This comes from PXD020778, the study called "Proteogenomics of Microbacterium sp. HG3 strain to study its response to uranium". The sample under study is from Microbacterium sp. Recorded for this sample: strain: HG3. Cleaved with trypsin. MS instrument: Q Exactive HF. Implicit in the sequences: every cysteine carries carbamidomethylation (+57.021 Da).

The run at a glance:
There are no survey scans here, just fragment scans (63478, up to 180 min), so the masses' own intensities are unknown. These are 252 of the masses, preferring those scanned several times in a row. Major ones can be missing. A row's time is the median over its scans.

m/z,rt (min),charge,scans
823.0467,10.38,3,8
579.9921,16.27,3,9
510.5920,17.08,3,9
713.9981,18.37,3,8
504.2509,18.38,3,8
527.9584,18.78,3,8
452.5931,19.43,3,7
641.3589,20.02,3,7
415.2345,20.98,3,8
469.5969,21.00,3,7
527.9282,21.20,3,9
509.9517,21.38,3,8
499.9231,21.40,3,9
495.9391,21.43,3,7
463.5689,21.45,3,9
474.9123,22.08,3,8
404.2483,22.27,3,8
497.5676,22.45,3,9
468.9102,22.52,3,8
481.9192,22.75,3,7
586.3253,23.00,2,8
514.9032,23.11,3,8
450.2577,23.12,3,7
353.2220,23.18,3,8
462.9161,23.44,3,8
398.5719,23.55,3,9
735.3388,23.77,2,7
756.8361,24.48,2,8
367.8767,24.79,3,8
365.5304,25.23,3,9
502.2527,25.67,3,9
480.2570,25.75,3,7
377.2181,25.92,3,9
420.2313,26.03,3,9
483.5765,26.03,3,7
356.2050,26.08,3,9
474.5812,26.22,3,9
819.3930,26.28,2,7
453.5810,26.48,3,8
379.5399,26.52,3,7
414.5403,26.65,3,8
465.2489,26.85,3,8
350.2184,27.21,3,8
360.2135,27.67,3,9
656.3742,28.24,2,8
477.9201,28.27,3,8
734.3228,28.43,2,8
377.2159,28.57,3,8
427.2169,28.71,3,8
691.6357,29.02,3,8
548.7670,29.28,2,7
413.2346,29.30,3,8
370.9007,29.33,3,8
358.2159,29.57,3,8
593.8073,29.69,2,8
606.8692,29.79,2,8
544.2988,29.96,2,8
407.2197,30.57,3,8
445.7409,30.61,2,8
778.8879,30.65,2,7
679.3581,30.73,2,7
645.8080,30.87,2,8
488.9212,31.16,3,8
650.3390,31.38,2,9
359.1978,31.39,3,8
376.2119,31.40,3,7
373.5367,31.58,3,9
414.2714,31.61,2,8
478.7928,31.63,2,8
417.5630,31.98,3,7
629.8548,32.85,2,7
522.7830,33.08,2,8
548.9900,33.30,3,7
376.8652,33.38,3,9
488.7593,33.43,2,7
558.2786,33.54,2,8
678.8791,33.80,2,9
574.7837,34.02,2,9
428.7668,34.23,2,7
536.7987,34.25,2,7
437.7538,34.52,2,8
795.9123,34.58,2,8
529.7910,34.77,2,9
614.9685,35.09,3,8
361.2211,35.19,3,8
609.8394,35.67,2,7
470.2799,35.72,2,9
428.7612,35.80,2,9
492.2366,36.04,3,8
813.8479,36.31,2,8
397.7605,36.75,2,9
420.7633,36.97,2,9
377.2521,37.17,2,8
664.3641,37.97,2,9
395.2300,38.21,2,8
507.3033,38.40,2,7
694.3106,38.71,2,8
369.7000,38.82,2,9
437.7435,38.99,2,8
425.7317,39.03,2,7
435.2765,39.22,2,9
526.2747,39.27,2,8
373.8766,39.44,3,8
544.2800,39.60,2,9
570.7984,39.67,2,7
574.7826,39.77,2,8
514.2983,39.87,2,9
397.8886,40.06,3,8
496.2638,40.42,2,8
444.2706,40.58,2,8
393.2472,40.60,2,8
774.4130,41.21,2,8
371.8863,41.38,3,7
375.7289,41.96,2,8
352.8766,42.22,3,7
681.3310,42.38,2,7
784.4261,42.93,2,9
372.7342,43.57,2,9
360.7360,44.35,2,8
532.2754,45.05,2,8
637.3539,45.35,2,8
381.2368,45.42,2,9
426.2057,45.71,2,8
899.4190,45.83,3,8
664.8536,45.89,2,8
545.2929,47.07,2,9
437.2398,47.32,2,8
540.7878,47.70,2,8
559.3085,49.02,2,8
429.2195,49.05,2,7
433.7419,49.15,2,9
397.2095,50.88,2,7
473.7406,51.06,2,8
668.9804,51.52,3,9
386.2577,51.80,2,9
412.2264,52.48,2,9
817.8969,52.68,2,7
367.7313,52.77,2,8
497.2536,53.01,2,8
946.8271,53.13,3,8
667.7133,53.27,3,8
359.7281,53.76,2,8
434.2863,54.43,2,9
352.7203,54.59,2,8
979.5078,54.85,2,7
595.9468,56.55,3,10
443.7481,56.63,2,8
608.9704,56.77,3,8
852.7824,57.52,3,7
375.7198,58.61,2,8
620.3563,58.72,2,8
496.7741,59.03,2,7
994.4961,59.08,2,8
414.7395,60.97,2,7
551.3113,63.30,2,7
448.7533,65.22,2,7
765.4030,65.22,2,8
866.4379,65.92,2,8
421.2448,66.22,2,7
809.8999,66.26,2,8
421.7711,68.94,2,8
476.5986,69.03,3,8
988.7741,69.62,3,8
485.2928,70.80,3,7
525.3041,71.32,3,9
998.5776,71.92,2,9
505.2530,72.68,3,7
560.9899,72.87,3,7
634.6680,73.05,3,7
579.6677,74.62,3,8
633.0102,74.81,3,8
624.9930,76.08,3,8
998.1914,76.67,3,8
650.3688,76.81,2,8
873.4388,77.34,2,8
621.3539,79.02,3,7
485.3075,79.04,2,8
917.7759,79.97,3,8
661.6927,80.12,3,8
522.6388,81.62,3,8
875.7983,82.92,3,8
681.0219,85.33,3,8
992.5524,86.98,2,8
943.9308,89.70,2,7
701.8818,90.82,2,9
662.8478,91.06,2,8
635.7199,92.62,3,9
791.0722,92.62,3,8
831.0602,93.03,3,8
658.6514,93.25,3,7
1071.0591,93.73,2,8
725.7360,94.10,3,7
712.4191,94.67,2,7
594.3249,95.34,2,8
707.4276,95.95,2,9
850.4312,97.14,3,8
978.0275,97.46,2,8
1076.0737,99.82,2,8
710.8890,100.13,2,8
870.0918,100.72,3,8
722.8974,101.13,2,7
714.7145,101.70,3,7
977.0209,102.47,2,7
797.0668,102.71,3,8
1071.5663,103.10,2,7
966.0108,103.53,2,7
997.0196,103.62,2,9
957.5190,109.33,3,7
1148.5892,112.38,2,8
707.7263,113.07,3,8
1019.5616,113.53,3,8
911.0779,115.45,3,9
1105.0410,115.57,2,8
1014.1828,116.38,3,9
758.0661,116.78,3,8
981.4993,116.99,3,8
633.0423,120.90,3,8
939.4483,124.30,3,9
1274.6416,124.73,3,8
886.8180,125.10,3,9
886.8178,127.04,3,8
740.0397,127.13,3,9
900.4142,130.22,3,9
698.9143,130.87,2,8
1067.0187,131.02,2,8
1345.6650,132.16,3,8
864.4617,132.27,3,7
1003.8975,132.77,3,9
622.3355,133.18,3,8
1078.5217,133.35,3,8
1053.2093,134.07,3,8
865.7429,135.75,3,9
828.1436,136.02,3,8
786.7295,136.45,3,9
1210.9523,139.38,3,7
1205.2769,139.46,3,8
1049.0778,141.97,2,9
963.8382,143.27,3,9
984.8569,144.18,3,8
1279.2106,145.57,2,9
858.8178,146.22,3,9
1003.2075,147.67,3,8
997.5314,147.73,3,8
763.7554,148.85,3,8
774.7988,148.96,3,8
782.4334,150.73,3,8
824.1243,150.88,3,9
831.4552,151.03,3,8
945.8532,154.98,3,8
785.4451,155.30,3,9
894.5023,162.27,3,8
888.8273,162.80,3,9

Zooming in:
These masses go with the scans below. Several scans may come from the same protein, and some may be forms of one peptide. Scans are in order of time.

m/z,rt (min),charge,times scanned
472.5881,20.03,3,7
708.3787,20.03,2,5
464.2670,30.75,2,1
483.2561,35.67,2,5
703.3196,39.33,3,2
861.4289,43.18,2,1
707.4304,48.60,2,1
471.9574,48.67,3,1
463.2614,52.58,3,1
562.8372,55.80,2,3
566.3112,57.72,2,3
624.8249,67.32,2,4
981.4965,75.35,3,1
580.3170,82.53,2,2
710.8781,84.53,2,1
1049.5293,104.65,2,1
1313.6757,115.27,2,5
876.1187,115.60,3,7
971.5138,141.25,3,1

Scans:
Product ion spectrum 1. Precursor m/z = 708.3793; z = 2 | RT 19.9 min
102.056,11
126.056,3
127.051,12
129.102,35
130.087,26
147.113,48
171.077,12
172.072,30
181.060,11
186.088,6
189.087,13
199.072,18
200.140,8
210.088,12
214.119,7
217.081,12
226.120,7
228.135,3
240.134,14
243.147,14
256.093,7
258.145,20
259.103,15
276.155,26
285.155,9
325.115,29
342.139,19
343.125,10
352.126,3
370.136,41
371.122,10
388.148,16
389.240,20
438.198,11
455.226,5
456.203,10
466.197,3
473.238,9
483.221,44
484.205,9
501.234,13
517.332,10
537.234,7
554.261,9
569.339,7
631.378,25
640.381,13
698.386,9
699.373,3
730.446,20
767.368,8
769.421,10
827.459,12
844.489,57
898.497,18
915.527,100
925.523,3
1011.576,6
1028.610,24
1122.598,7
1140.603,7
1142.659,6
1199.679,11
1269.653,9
Best hit: ESGNLANVNKLEK (99%)
Ions assigned:
| m/z | ion |
|---|---|
| 915.527 | y8 |
| 844.489 | y7 |
| 147.113 | y1 |
| 483.221 | b5-H2O |
| 370.136 | b4-H2O |
| 129.102 | y1-H2O |
| 172.072 | internal-GN |
| 276.155 | y2 |
| 130.087 | y1-NH3 |
| 631.378 | y5 |
| 1028.610 | y9 |
| 258.145 | y2-H2O |
| 389.240 | y3 |
| 730.446 | y6 |
| 898.497 | y8-NH3 |
| 199.072 | b2-H2O |
| 388.148 | b4 |
| 259.103 | internal-SGN |
| 243.147 | internal-NK |
| 501.234 | b5 |
| 189.087 | a2 |
| 217.081 | b2 |
| 827.459 | y7-NH3 |
| 1199.679 | y11 |
| 102.056 | a1 |
| 517.332 | y4 |
| 371.122 | b4-NH3 |
| 473.238 | a5 |
| 285.155 | internal-GNL |
| 484.205 | b5-NH3 |
| 554.261 | b6-H2O |
| 1269.653 | b12 |
| 200.140 | internal-NL-CO |
| 767.368 | b8-H2O |
| 1140.603 | b11 |
| 1122.598 | b11-H2O |
| 256.093 | b3-H2O |
| 214.119 | internal-NV |
| 1142.659 | y10 |
| 1011.576 | y9-NH3 |
| 186.088 | internal-AN |
| 699.373 | prec-H2O²⁺ |
| 228.135 | internal-NL |

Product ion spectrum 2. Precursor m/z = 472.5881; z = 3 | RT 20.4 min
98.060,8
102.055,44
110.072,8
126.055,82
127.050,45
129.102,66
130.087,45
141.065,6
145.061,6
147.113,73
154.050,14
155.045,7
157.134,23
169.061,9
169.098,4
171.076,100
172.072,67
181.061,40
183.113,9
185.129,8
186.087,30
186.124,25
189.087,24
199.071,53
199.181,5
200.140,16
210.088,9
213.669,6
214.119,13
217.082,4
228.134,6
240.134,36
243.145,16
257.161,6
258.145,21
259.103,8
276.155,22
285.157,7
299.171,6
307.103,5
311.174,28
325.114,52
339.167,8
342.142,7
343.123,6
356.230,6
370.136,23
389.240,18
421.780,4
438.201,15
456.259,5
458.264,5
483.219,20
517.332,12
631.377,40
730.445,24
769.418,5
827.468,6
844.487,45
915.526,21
Same neutral mass as scan 1, in a different charge state. Recurring here: that scan's y1, y2, y3, y4, y5, y6, y7 and y8.
Best hit: ESGNLANVNKLEK (99%)
Ions assigned:
| m/z | ion |
|---|---|
| 147.113 | y1 |
| 129.102 | y1-H2O |
| 199.071 | b2-H2O |
| 130.087 | y1-NH3 |
| 844.487 | y7 |
| 102.055 | a1 |
| 631.377 | y5 |
| 189.087 | a2 |
| 730.445 | y6 |
| 370.136 | b4-H2O |
| 276.155 | y2 |
| 915.526 | y8 |
| 258.145 | y2-H2O |
| 483.219 | b5-H2O |
| 389.240 | y3 |
| 517.332 | y4 |
| 259.103 | internal-SGN |
| 285.157 | internal-GNL |
| 827.468 | y7-NH3 |
| 299.171 | internal-NLA |
| 356.230 | internal-NKL |
| 458.264 | y8²⁺ |
| 456.259 | internal-NVNK |
| 217.082 | b2 |

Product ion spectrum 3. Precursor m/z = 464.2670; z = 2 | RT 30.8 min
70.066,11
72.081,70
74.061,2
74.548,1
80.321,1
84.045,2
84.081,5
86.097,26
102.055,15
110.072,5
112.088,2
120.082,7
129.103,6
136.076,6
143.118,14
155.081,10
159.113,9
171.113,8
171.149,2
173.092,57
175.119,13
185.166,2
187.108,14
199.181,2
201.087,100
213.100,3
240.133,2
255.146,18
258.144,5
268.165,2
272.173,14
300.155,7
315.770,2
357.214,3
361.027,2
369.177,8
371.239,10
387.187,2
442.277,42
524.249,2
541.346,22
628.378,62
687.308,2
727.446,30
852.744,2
Best hit: AEVSVAVPR (99%)
Ions assigned:
| m/z | ion |
|---|---|
| 201.087 | b2 |
| 72.081 | Imm-V |
| 628.378 | y6 |
| 173.092 | a2 |
| 442.277 | y4 |
| 727.446 | y7 |
| 541.346 | y5 |
| 255.146 | y2-NH3 |
| 102.055 | Imm-E |
| 143.118 | internal-VA-CO |
| 187.108 | internal-VS |
| 272.173 | y2 |
| 175.119 | y1 |
| 70.066 | Imm-P |
| 371.239 | y3 |
| 159.113 | internal-VS-CO |
| 171.113 | internal-VA |
| 369.177 | b4-H2O |
| 300.155 | b3 |
| 258.144 | internal-SVA |
| 357.214 | internal-VSVA |
| 240.133 | internal-SVA-H2O |
| 84.045 | Imm-E-H2O |
| 268.165 | internal-AVP |
| 387.187 | b4 |
| 112.088 | Imm-R-NH3 |

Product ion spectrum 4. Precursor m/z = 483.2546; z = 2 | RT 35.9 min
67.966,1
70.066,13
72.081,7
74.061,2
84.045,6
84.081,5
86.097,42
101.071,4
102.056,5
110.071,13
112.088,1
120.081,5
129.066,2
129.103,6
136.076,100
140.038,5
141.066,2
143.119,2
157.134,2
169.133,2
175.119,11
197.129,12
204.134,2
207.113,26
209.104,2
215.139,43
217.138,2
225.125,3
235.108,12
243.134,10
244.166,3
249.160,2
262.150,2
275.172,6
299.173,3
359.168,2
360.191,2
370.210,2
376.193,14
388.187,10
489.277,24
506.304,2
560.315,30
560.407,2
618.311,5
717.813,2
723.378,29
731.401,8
Best hit: ELYALNSR (99%)
Ions assigned:
| m/z | ion |
|---|---|
| 136.076 | Imm-Y |
| 215.139 | a2 |
| 86.097 | Imm-L/I |
| 560.315 | y5 |
| 723.378 | y6 |
| 207.113 | internal-YA-CO |
| 489.277 | y4 |
| 376.193 | y3 |
| 235.108 | internal-YA |
| 175.119 | y1 |
| 243.134 | b2 |
| 388.187 | b3-H2O |
| 84.045 | Imm-E-H2O |
| 102.056 | a1 |
| 299.173 | internal-ALN |
| 225.125 | b2-H2O |
| 262.150 | y2 |
| 359.168 | y3-NH3 |
| 112.088 | Imm-R-NH3 |

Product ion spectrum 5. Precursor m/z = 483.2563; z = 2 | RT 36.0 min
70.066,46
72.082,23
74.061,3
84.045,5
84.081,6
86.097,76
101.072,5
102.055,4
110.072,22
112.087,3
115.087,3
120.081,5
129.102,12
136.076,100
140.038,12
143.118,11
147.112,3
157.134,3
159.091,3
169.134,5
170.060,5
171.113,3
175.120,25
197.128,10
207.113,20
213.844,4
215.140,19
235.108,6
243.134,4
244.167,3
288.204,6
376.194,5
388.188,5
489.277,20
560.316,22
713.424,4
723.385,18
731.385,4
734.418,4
Same precursor as scan 4 and at about the same time. The peaks in common include that scan's b2, y1, y3, y4, y5 and y6.
Best hit: ELYALNSR (99%)
Ions assigned:
| m/z | ion |
|---|---|
| 136.076 | Imm-Y |
| 86.097 | Imm-L/I |
| 175.120 | y1 |
| 560.316 | y5 |
| 207.113 | internal-YA-CO |
| 489.277 | y4 |
| 215.140 | a2 |
| 723.385 | y6 |
| 235.108 | internal-YA |
| 388.188 | b3-H2O |
| 376.194 | y3 |
| 84.045 | Imm-E-H2O |
| 243.134 | b2 |
| 102.055 | a1 |
| 112.087 | Imm-R-NH3 |

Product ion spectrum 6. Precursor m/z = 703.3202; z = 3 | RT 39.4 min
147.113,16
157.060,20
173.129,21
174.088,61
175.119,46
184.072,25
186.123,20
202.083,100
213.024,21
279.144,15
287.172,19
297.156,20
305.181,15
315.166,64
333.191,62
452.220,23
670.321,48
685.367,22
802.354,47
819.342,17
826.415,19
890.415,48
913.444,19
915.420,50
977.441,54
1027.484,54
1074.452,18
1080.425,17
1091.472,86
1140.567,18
Best hit: TGKVDEDGILTCSM[Oxidation]HDWK (90%)
Ions assigned:
| m/z | ion |
|---|---|
| 333.191 | y2 |
| 802.354 | b8 |
| 287.172 | b3 |
| 819.342 | y6 |
| 1080.425 | y8 |
| 147.113 | y1 |

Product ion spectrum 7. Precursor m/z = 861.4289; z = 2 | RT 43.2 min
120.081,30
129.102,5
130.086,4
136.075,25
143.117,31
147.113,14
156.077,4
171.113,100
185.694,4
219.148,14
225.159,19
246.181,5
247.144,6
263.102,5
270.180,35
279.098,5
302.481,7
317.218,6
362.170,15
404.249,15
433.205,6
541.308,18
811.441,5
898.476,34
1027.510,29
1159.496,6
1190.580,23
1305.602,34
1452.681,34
Best hit: VAVFDYESGNVHSAVK (99%)
Ions assigned:
| m/z | ion |
|---|---|
| 171.113 | b2 |
| 270.180 | b3 |
| 1305.602 | y12 |
| 1452.681 | y13 |
| 898.476 | y9 |
| 143.117 | a2 |
| 120.081 | Imm-F |
| 1027.510 | y10 |
| 136.075 | Imm-Y |
| 1190.580 | y11 |
| 541.308 | y5 |
| 404.249 | y4 |
| 362.170 | internal-VFD |
| 147.113 | y1 |
| 219.148 | internal-VF-CO |
| 247.144 | internal-VF |
| 433.205 | internal-AVFD |
| 317.218 | y3 |
| 263.102 | internal-FD |
| 279.098 | internal-DY |
| 129.102 | y1-H2O |
| 811.441 | y8 |
| 246.181 | y2 |
| 130.086 | y1-NH3 |

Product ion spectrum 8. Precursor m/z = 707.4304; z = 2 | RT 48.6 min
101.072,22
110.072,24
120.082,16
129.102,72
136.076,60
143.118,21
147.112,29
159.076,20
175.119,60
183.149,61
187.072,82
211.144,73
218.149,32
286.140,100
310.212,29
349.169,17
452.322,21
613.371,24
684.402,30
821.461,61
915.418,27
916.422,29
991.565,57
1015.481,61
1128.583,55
Best hit: LPLVGIHAPVAQAK (98%)
Ions assigned:
| m/z | ion |
|---|---|
| 211.144 | b2 |
| 129.102 | y1-H2O |
| 183.149 | a2 |
| 821.461 | y8 |
| 991.565 | y10 |
| 218.149 | y2 |
| 684.402 | y7 |
| 310.212 | internal-PLV |
| 147.112 | y1 |
| 110.072 | Imm-H |
| 613.371 | y6 |
| 101.072 | Imm-Q |

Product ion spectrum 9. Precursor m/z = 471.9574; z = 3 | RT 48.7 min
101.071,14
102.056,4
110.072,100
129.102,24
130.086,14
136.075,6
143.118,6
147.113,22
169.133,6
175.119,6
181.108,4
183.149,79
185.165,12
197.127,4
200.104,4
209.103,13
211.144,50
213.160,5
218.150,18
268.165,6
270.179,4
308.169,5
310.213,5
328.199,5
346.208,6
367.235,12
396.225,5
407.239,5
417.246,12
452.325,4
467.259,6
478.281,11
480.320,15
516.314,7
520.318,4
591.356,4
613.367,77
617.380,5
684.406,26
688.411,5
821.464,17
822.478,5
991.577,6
Same neutral mass as scan 8, at another charge and at about the same time. Shared peaks include that scan's b2, y1, y2, y6, y7, y8 and y10.
Best hit: LPLVGIHAPVAQAK (99%)
Ions assigned:
| m/z | ion |
|---|---|
| 110.072 | Imm-H |
| 183.149 | a2 |
| 613.367 | y6 |
| 211.144 | b2 |
| 684.406 | y7 |
| 129.102 | y1-H2O |
| 147.113 | y1 |
| 218.150 | y2 |
| 821.464 | y8 |
| 480.320 | b5 |
| 130.086 | y1-NH3 |
| 101.071 | Imm-Q |
| 209.103 | internal-HA |
| 417.246 | y4 |
| 367.235 | internal-PLVG |
| 185.165 | internal-LV-CO |
| 516.314 | y5 |
| 346.208 | y3 |
| 268.165 | internal-APV |
| 991.577 | y10 |
| 467.259 | internal-PVAQA |
| 169.133 | internal-PV-CO |
| 617.380 | internal-PLVGIH |
| 213.160 | internal-LV |
| 396.225 | internal-PVAQ |
| 328.199 | y3-H2O |
| 308.169 | internal-GIH |
| 310.213 | internal-PLV |
| 407.239 | internal-VGIH |
| 452.325 | a5 |
| 197.127 | internal-PV |
| 200.104 | internal-AQ |
| 270.179 | internal-LVG |
| 181.108 | internal-HA-CO |

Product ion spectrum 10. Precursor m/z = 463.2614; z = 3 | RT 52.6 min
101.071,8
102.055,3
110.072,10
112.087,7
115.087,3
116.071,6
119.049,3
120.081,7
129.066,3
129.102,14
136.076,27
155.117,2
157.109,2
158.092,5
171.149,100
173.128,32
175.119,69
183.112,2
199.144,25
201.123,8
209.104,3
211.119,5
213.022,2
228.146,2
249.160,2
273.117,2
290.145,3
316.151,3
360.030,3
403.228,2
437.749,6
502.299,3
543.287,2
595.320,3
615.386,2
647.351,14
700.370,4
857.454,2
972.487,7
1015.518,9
Best hit: VVTVDARPLFDR (90%)
Ions assigned:
| m/z | ion |
|---|---|
| 171.149 | a2 |
| 175.119 | y1 |
| 173.128 | internal-VT-CO |
| 199.144 | b2 |
| 647.351 | y5 |
| 201.123 | internal-VT |
| 112.087 | Imm-R-NH3 |
| 972.487 | y8-NH3 |
| 120.081 | Imm-F |
| 437.749 | y7²⁺ |
| 158.092 | y1-NH3 |
| 595.320 | y10²⁺ |
| 290.145 | y2 |
| 316.151 | internal-TVD |
| 273.117 | y2-NH3 |
| 228.146 | internal-AR |
| 183.112 | internal-VT-H2O |
| 157.109 | y1-H2O |

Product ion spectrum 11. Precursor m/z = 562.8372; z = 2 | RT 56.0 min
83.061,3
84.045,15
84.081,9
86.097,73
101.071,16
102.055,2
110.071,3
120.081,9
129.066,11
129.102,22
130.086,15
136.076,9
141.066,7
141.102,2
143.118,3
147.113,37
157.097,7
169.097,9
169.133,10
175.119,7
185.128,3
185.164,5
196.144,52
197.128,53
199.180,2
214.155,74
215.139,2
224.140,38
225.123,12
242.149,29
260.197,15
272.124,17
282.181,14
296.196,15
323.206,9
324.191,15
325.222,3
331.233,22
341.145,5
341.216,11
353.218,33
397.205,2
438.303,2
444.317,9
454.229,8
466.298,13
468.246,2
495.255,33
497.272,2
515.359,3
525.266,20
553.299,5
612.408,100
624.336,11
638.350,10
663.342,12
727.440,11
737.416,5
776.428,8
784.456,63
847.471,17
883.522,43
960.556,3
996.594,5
Best hit: QLVGDPALAIK (99%)
Ions assigned:
| m/z | ion |
|---|---|
| 612.408 | y6 |
| 214.155 | a2 |
| 86.097 | Imm-L/I |
| 784.456 | y8 |
| 883.522 | y9 |
| 224.140 | b2-H2O |
| 147.113 | y1 |
| 495.255 | b5-H2O |
| 353.218 | internal-PALA |
| 242.149 | b2 |
| 129.102 | y1-H2O |
| 331.233 | y3 |
| 847.471 | b9-H2O |
| 272.124 | internal-VGD |
| 101.071 | a1 |
| 130.086 | y1-NH3 |
| 84.045 | Imm-Q-NH3 |
| 324.191 | b3-NH3 |
| 260.197 | y2 |
| 282.181 | internal-PAL |
| 466.298 | internal-PALAI |
| 663.342 | b7-H2O |
| 225.123 | b2-NH3 |
| 341.216 | b3 |
| 727.440 | y7 |
| 444.317 | y4 |
| 84.081 | Imm-K-NH3 |
| 169.097 | internal-PA |
| 323.206 | b3-H2O |
| 776.428 | b8-H2O |
| 157.097 | internal-VG |
| 341.145 | internal-GDPA |
| 185.128 | internal-AL |
| 960.556 | b10-H2O |
| 515.359 | y5 |
| 397.205 | internal-DPAL |
| 141.102 | internal-PA-CO |

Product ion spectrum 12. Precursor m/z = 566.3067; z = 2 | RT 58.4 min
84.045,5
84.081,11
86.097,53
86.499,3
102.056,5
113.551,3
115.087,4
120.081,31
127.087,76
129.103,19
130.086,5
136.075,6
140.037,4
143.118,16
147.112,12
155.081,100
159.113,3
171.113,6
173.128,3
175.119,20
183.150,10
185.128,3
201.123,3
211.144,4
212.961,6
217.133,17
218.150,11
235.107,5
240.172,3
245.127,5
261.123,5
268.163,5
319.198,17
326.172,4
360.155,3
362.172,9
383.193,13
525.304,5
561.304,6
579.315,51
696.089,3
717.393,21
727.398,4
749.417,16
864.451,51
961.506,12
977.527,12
Best hit: GPLDGIPYTAK (99%)
Ions assigned:
| m/z | ion |
|---|---|
| 155.081 | b2 |
| 127.087 | a2 |
| 86.097 | Imm-L/I |
| 579.315 | y5 |
| 864.451 | y8 |
| 129.103 | y1-H2O |
| 319.198 | y3 |
| 749.417 | y7 |
| 143.118 | internal-GI-CO |
| 383.193 | b4 |
| 977.527 | y9 |
| 147.112 | y1 |
| 218.150 | y2 |
| 84.081 | Imm-K-NH3 |
| 183.150 | internal-PL-CO |
| 362.172 | internal-PYT |
| 171.113 | internal-GI |
| 561.304 | y5-H2O |
| 136.075 | Imm-Y |
| 261.123 | internal-PY |
| 130.086 | y1-NH3 |
| 268.163 | b3 |
| 211.144 | internal-PL |
| 326.172 | internal-PLD |
| 201.123 | y2-NH3 |
| 240.172 | a3 |

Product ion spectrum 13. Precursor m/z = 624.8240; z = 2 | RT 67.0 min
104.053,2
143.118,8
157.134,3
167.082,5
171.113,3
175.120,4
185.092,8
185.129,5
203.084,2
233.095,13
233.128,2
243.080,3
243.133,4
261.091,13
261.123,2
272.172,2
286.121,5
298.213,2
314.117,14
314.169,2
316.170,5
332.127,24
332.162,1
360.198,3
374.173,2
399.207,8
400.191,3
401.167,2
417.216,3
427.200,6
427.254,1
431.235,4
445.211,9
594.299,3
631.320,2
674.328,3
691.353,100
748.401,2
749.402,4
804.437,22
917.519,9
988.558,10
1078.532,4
Best hit: EMALLPYAGAGR (99%)
Ions assigned:
| m/z | ion |
|---|---|
| 691.353 | y7 |
| 332.127 | b3 |
| 804.437 | y8 |
| 314.117 | b3-H2O |
| 233.095 | a2 |
| 261.091 | b2 |
| 988.558 | y10 |
| 917.519 | y9 |
| 445.211 | b4 |
| 427.200 | b4-H2O |
| 316.170 | internal-MAL |
| 185.129 | internal-AL |
| 431.235 | y5 |
| 175.120 | y1 |
| 360.198 | y4 |
| 674.328 | y7-NH3 |
| 417.216 | a4 |
| 594.299 | y6 |
| 243.080 | b2-H2O |
| 157.134 | internal-AL-CO |
| 203.084 | internal-MA |
| 233.128 | internal-PY-CO |
| 298.213 | internal-ALL |
| 261.123 | internal-PY |
| 104.053 | Imm-M |
| 332.162 | internal-PYA |

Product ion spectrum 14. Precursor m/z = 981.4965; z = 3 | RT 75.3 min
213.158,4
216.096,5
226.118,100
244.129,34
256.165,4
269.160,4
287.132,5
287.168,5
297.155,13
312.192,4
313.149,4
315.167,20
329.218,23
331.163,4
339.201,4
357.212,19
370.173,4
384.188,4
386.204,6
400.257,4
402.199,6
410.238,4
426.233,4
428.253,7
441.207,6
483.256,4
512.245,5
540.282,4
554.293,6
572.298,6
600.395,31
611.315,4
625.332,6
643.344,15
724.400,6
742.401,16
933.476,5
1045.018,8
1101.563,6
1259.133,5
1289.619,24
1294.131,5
Best hit: ATAIASGAVIGPDTTLVDCEVGEDAVVRR (90%)
Ions assigned:
| m/z | ion |
|---|---|
| 226.118 | b3-H2O |
| 244.129 | b3 |
| 600.395 | y5 |
| 1289.619 | y11 |
| 329.218 | a4 |
| 315.167 | internal-SGAV |
| 357.212 | b4 |
| 742.401 | b9 |
| 643.344 | b8 |
| 428.253 | b5 |
| 554.293 | b7-H2O |
| 625.332 | b8-H2O |
| 572.298 | b7 |
| 724.400 | b9-H2O |
| 216.096 | internal-ASG |
| 287.132 | internal-ASGA |
| 339.201 | b4-H2O |
| 256.165 | internal-AIA |
| 410.238 | b5-H2O |
| 400.257 | a5 |
| 213.158 | internal-VI |

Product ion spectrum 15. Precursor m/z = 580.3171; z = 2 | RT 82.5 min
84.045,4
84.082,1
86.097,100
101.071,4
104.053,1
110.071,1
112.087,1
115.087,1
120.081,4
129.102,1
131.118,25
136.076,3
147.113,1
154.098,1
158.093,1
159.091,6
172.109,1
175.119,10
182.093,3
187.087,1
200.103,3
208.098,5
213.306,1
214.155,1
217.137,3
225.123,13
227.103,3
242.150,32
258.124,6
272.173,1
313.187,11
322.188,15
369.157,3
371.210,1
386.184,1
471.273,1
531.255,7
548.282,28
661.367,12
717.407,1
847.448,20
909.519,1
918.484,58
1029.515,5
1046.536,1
Best hit: IQAWLPEFR (99%)
Ions assigned:
| m/z | ion |
|---|---|
| 86.097 | Imm-L/I |
| 918.484 | y7 |
| 242.150 | b2 |
| 548.282 | y4 |
| 847.448 | y6 |
| 322.188 | y2 |
| 225.123 | b2-NH3 |
| 661.367 | y5 |
| 313.187 | b3 |
| 175.119 | y1 |
| 531.255 | y4-NH3 |
| 258.124 | internal-AW |
| 159.091 | Imm-W |
| 1029.515 | y8-NH3 |
| 120.081 | Imm-F |
| 84.045 | Imm-E-H2O |
| 101.071 | Imm-Q |
| 200.103 | internal-QA |
| 227.103 | internal-PE |
| 172.109 | internal-QA-CO |
| 386.184 | internal-QAW |
| 1046.536 | y8 |
| 214.155 | a2 |
| 371.210 | internal-AWL |
| 112.087 | Imm-R-NH3 |
| 158.093 | y1-NH3 |

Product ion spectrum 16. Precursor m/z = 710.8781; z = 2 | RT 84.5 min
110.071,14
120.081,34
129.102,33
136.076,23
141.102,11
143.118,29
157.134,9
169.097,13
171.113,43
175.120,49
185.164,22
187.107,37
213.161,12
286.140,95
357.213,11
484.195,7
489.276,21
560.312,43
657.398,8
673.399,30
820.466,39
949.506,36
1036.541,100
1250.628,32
Best hit: VADVSEFLASVQR (99%)
Ions assigned:
| m/z | ion |
|---|---|
| 1036.541 | y9 |
| 286.140 | b3 |
| 175.120 | y1 |
| 560.312 | y5 |
| 171.113 | b2 |
| 820.466 | y7 |
| 187.107 | internal-VS |
| 949.506 | y8 |
| 120.081 | Imm-F |
| 1250.628 | y11 |
| 673.399 | y6 |
| 143.118 | a2 |
| 489.276 | y4 |
| 169.097 | internal-VS-H2O |

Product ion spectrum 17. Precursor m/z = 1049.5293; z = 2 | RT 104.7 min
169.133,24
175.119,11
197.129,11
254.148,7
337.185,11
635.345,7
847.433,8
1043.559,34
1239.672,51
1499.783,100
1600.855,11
Best hit: DEGPVTPYPVPVPDFALER (90%)
Ions assigned:
| m/z | ion |
|---|---|
| 1499.783 | y13 |
| 1239.672 | y11 |
| 1043.559 | y9 |
| 169.133 | internal-PV-CO |
| 175.119 | y1 |
| 1600.855 | y14 |
| 197.129 | internal-PV |
| 847.433 | y7 |
| 635.345 | y5 |
| 254.148 | internal-GPV |

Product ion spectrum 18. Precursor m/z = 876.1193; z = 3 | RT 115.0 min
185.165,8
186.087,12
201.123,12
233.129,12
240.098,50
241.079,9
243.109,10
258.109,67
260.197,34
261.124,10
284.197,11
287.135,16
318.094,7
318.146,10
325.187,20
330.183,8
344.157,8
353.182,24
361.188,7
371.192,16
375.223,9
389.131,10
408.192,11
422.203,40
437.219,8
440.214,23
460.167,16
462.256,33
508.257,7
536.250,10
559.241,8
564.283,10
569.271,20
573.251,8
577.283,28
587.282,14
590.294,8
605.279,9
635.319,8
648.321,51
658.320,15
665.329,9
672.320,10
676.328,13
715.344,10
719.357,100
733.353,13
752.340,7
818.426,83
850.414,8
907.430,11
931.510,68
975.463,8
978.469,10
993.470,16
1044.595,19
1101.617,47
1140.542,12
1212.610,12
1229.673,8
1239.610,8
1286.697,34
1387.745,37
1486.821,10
Best hit: EQISFAGPYFVTGQGLLVAADSDIK (99%)
Ions assigned:
| m/z | ion |
|---|---|
| 719.357 | y7 |
| 818.426 | y8 |
| 931.510 | y9 |
| 258.109 | b2 |
| 648.321 | y6 |
| 240.098 | b2-H2O |
| 1101.617 | y11 |
| 1387.745 | y14 |
| 260.197 | y2 |
| 1286.697 | y13 |
| 462.256 | y4 |
| 577.283 | y5 |
| 353.182 | b3-H2O |
| 440.214 | b4-H2O |
| 1044.595 | y10 |
| 287.135 | internal-TGQ |
| 993.470 | b9 |
| 371.192 | b3 |
| 658.320 | b6-H2O |
| 587.282 | b5-H2O |
| 676.328 | b6 |
| 733.353 | b7 |
| 233.129 | internal-PY-CO |
| 1140.542 | b10 |
| 186.087 | internal-GQ |
| 201.123 | internal-IS |
| 408.192 | internal-PYF |
| 284.197 | internal-GLL |
| 715.344 | b7-H2O |
| 1486.821 | y15 |
| 318.146 | internal-GPY |
| 261.124 | internal-PY |
| 243.109 | internal-GQG |
| 389.131 | internal-ADSD |
| 665.329 | internal-PYFVTG |
| 241.079 | b2-NH3 |
| 375.223 | y3 |
| 344.157 | internal-TGQG |
| 975.463 | b9-H2O |
| 1239.610 | b11 |
| 1229.673 | y12 |
| 318.094 | internal-DSD |

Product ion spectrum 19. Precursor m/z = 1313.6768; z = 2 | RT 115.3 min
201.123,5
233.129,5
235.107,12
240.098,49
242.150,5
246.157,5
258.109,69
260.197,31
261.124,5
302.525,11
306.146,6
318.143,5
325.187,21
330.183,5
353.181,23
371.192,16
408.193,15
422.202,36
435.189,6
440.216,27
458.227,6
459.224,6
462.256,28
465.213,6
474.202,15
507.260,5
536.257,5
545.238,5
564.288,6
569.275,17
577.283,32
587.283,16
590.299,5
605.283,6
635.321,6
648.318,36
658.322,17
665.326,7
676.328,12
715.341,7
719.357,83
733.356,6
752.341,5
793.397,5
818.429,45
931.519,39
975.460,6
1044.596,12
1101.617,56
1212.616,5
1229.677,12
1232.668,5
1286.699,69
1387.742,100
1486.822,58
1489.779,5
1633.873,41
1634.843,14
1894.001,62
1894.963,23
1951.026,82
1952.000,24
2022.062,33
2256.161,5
Same neutral mass as scan 18, in a different charge state and at about the same time. Recurring here: scan 18's y8, y9, y10, y11, y12, y13, y14 and y15.
Best hit: EQISFAGPYFVTGQGLLVAADSDIK (99%)
Ions assigned:
| m/z | ion |
|---|---|
| 1387.742 | y14 |
| 719.357 | y7 |
| 1951.026 | y19 |
| 258.109 | b2 |
| 1286.699 | y13 |
| 1894.001 | y18 |
| 1486.822 | y15 |
| 1101.617 | y11 |
| 240.098 | b2-H2O |
| 818.429 | y8 |
| 1633.873 | y16 |
| 931.519 | y9 |
| 648.318 | y6 |
| 2022.062 | y20 |
| 577.283 | y5 |
| 260.197 | y2 |
| 462.256 | y4 |
| 440.216 | b4-H2O |
| 353.181 | b3-H2O |
| 658.322 | b6-H2O |
| 371.192 | b3 |
| 587.283 | b5-H2O |
| 408.193 | internal-PYF |
| 1229.677 | y12 |
| 676.328 | b6 |
| 235.107 | internal-SF |
| 1044.596 | y10 |
| 715.341 | b7-H2O |
| 665.326 | internal-PYFVTG |
| 458.227 | b4 |
| 733.356 | b7 |
| 975.460 | b9-H2O |
| 465.213 | internal-GPYF |
| 306.146 | internal-SFA |
| 318.143 | internal-GPY |
| 233.129 | internal-PY-CO |
| 242.150 | internal-QI |
| 2256.161 | y22 |
| 261.124 | internal-PY |
| 507.260 | internal-PYFV |
| 201.123 | internal-IS |

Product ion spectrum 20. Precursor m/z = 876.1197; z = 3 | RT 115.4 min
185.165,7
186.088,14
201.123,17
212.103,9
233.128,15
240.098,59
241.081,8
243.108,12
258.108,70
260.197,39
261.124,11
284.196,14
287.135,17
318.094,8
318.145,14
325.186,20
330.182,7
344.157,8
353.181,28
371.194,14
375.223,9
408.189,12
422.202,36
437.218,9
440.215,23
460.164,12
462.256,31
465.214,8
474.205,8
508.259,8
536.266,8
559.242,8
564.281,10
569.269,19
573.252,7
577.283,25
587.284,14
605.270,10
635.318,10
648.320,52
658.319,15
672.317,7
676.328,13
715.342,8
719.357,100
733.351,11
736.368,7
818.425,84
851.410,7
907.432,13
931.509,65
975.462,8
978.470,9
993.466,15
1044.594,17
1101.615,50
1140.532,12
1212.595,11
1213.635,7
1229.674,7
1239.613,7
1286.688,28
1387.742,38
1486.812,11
The same precursor as scan 18 and at about the same time. Recurring here: that scan's y8, y9, y10, y11, y12, y13, y14 and y15.
Best hit: EQISFAGPYFVTGQGLLVAADSDIK (99%)
Ions assigned:
| m/z | ion |
|---|---|
| 719.357 | y7 |
| 818.425 | y8 |
| 258.108 | b2 |
| 931.509 | y9 |
| 240.098 | b2-H2O |
| 648.320 | y6 |
| 1101.615 | y11 |
| 260.197 | y2 |
| 1387.742 | y14 |
| 462.256 | y4 |
| 1286.688 | y13 |
| 353.181 | b3-H2O |
| 577.283 | y5 |
| 440.215 | b4-H2O |
| 287.135 | internal-TGQ |
| 201.123 | internal-IS |
| 1044.594 | y10 |
| 233.128 | internal-PY-CO |
| 993.466 | b9 |
| 658.319 | b6-H2O |
| 587.284 | b5-H2O |
| 371.194 | b3 |
| 186.088 | internal-GQ |
| 318.145 | internal-GPY |
| 284.196 | internal-GLL |
| 676.328 | b6 |
| 408.189 | internal-PYF |
| 243.108 | internal-GQG |
| 1140.532 | b10 |
| 733.351 | b7 |
| 1486.812 | y15 |
| 261.124 | internal-PY |
| 375.223 | y3 |
| 715.342 | b7-H2O |
| 344.157 | internal-TGQG |
| 975.462 | b9-H2O |
| 465.214 | internal-GPYF |
| 241.081 | b2-NH3 |
| 318.094 | internal-DSD |
| 1239.613 | b11 |
| 1229.674 | y12 |

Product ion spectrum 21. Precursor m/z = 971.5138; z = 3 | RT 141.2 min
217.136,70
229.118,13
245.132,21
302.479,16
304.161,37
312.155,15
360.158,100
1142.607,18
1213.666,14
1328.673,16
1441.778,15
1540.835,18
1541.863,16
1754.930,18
Best hit: MLDLTIADDVATIVLDAPSKLNALDER (90%)
Ions assigned:
| m/z | ion |
|---|---|
| 360.158 | b3 |
| 217.136 | a2 |
| 304.161 | y2 |
| 245.132 | b2 |
| 1142.607 | y10 |
| 1754.930 | y16 |
| 1540.835 | y14 |
| 1328.673 | y12 |
| 1441.778 | y13 |
| 1213.666 | y11 |
| 229.118 | internal-LD |

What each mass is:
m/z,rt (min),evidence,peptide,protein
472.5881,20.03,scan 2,ESGNLANVNKLEK,Superoxide dismutase (A0ACD4B9N3)
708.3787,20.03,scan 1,ESGNLANVNKLEK,Superoxide dismutase (A0ACD4B9N3)
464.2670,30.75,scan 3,AEVSVAVPR,DUF4097 domain-containing protein (A0AAD3X0Q0)
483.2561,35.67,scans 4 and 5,ELYALNSR,-
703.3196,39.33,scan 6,TGKVDEDGILTCSM[Oxidation]HDWK,-
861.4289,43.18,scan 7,VAVFDYESGNVHSAVK,-
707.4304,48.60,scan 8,LPLVGIHAPVAQAK,-
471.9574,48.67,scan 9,LPLVGIHAPVAQAK,-
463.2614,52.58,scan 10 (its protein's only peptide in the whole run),VVTVDARPLFDR,Agmatine deiminase family protein (A0ACD4B4V3) (rests on one peptide)
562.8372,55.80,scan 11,QLVGDPALAIK,Universal stress protein (A0AAD3X110)
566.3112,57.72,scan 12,GPLDGIPYTAK,Amidase (A0AAD3ZZ35)
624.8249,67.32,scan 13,EMALLPYAGAGR,rpsR
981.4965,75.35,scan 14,ATAIASGAVIGPDTTLVDCEVGEDAVVRR,-
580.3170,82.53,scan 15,IQAWLPEFR,-
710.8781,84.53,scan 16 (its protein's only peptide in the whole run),VADVSEFLASVQR,Response regulator transcription factor (A0AAJ5VBA0) (rests on one peptide)
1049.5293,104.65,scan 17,DEGPVTPYPVPVPDFALER,-
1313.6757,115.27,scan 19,EQISFAGPYFVTGQGLLVAADSDIK,-
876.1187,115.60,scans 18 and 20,EQISFAGPYFVTGQGLLVAADSDIK,-
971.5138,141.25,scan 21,MLDLTIADDVATIVLDAPSKLNALDER,-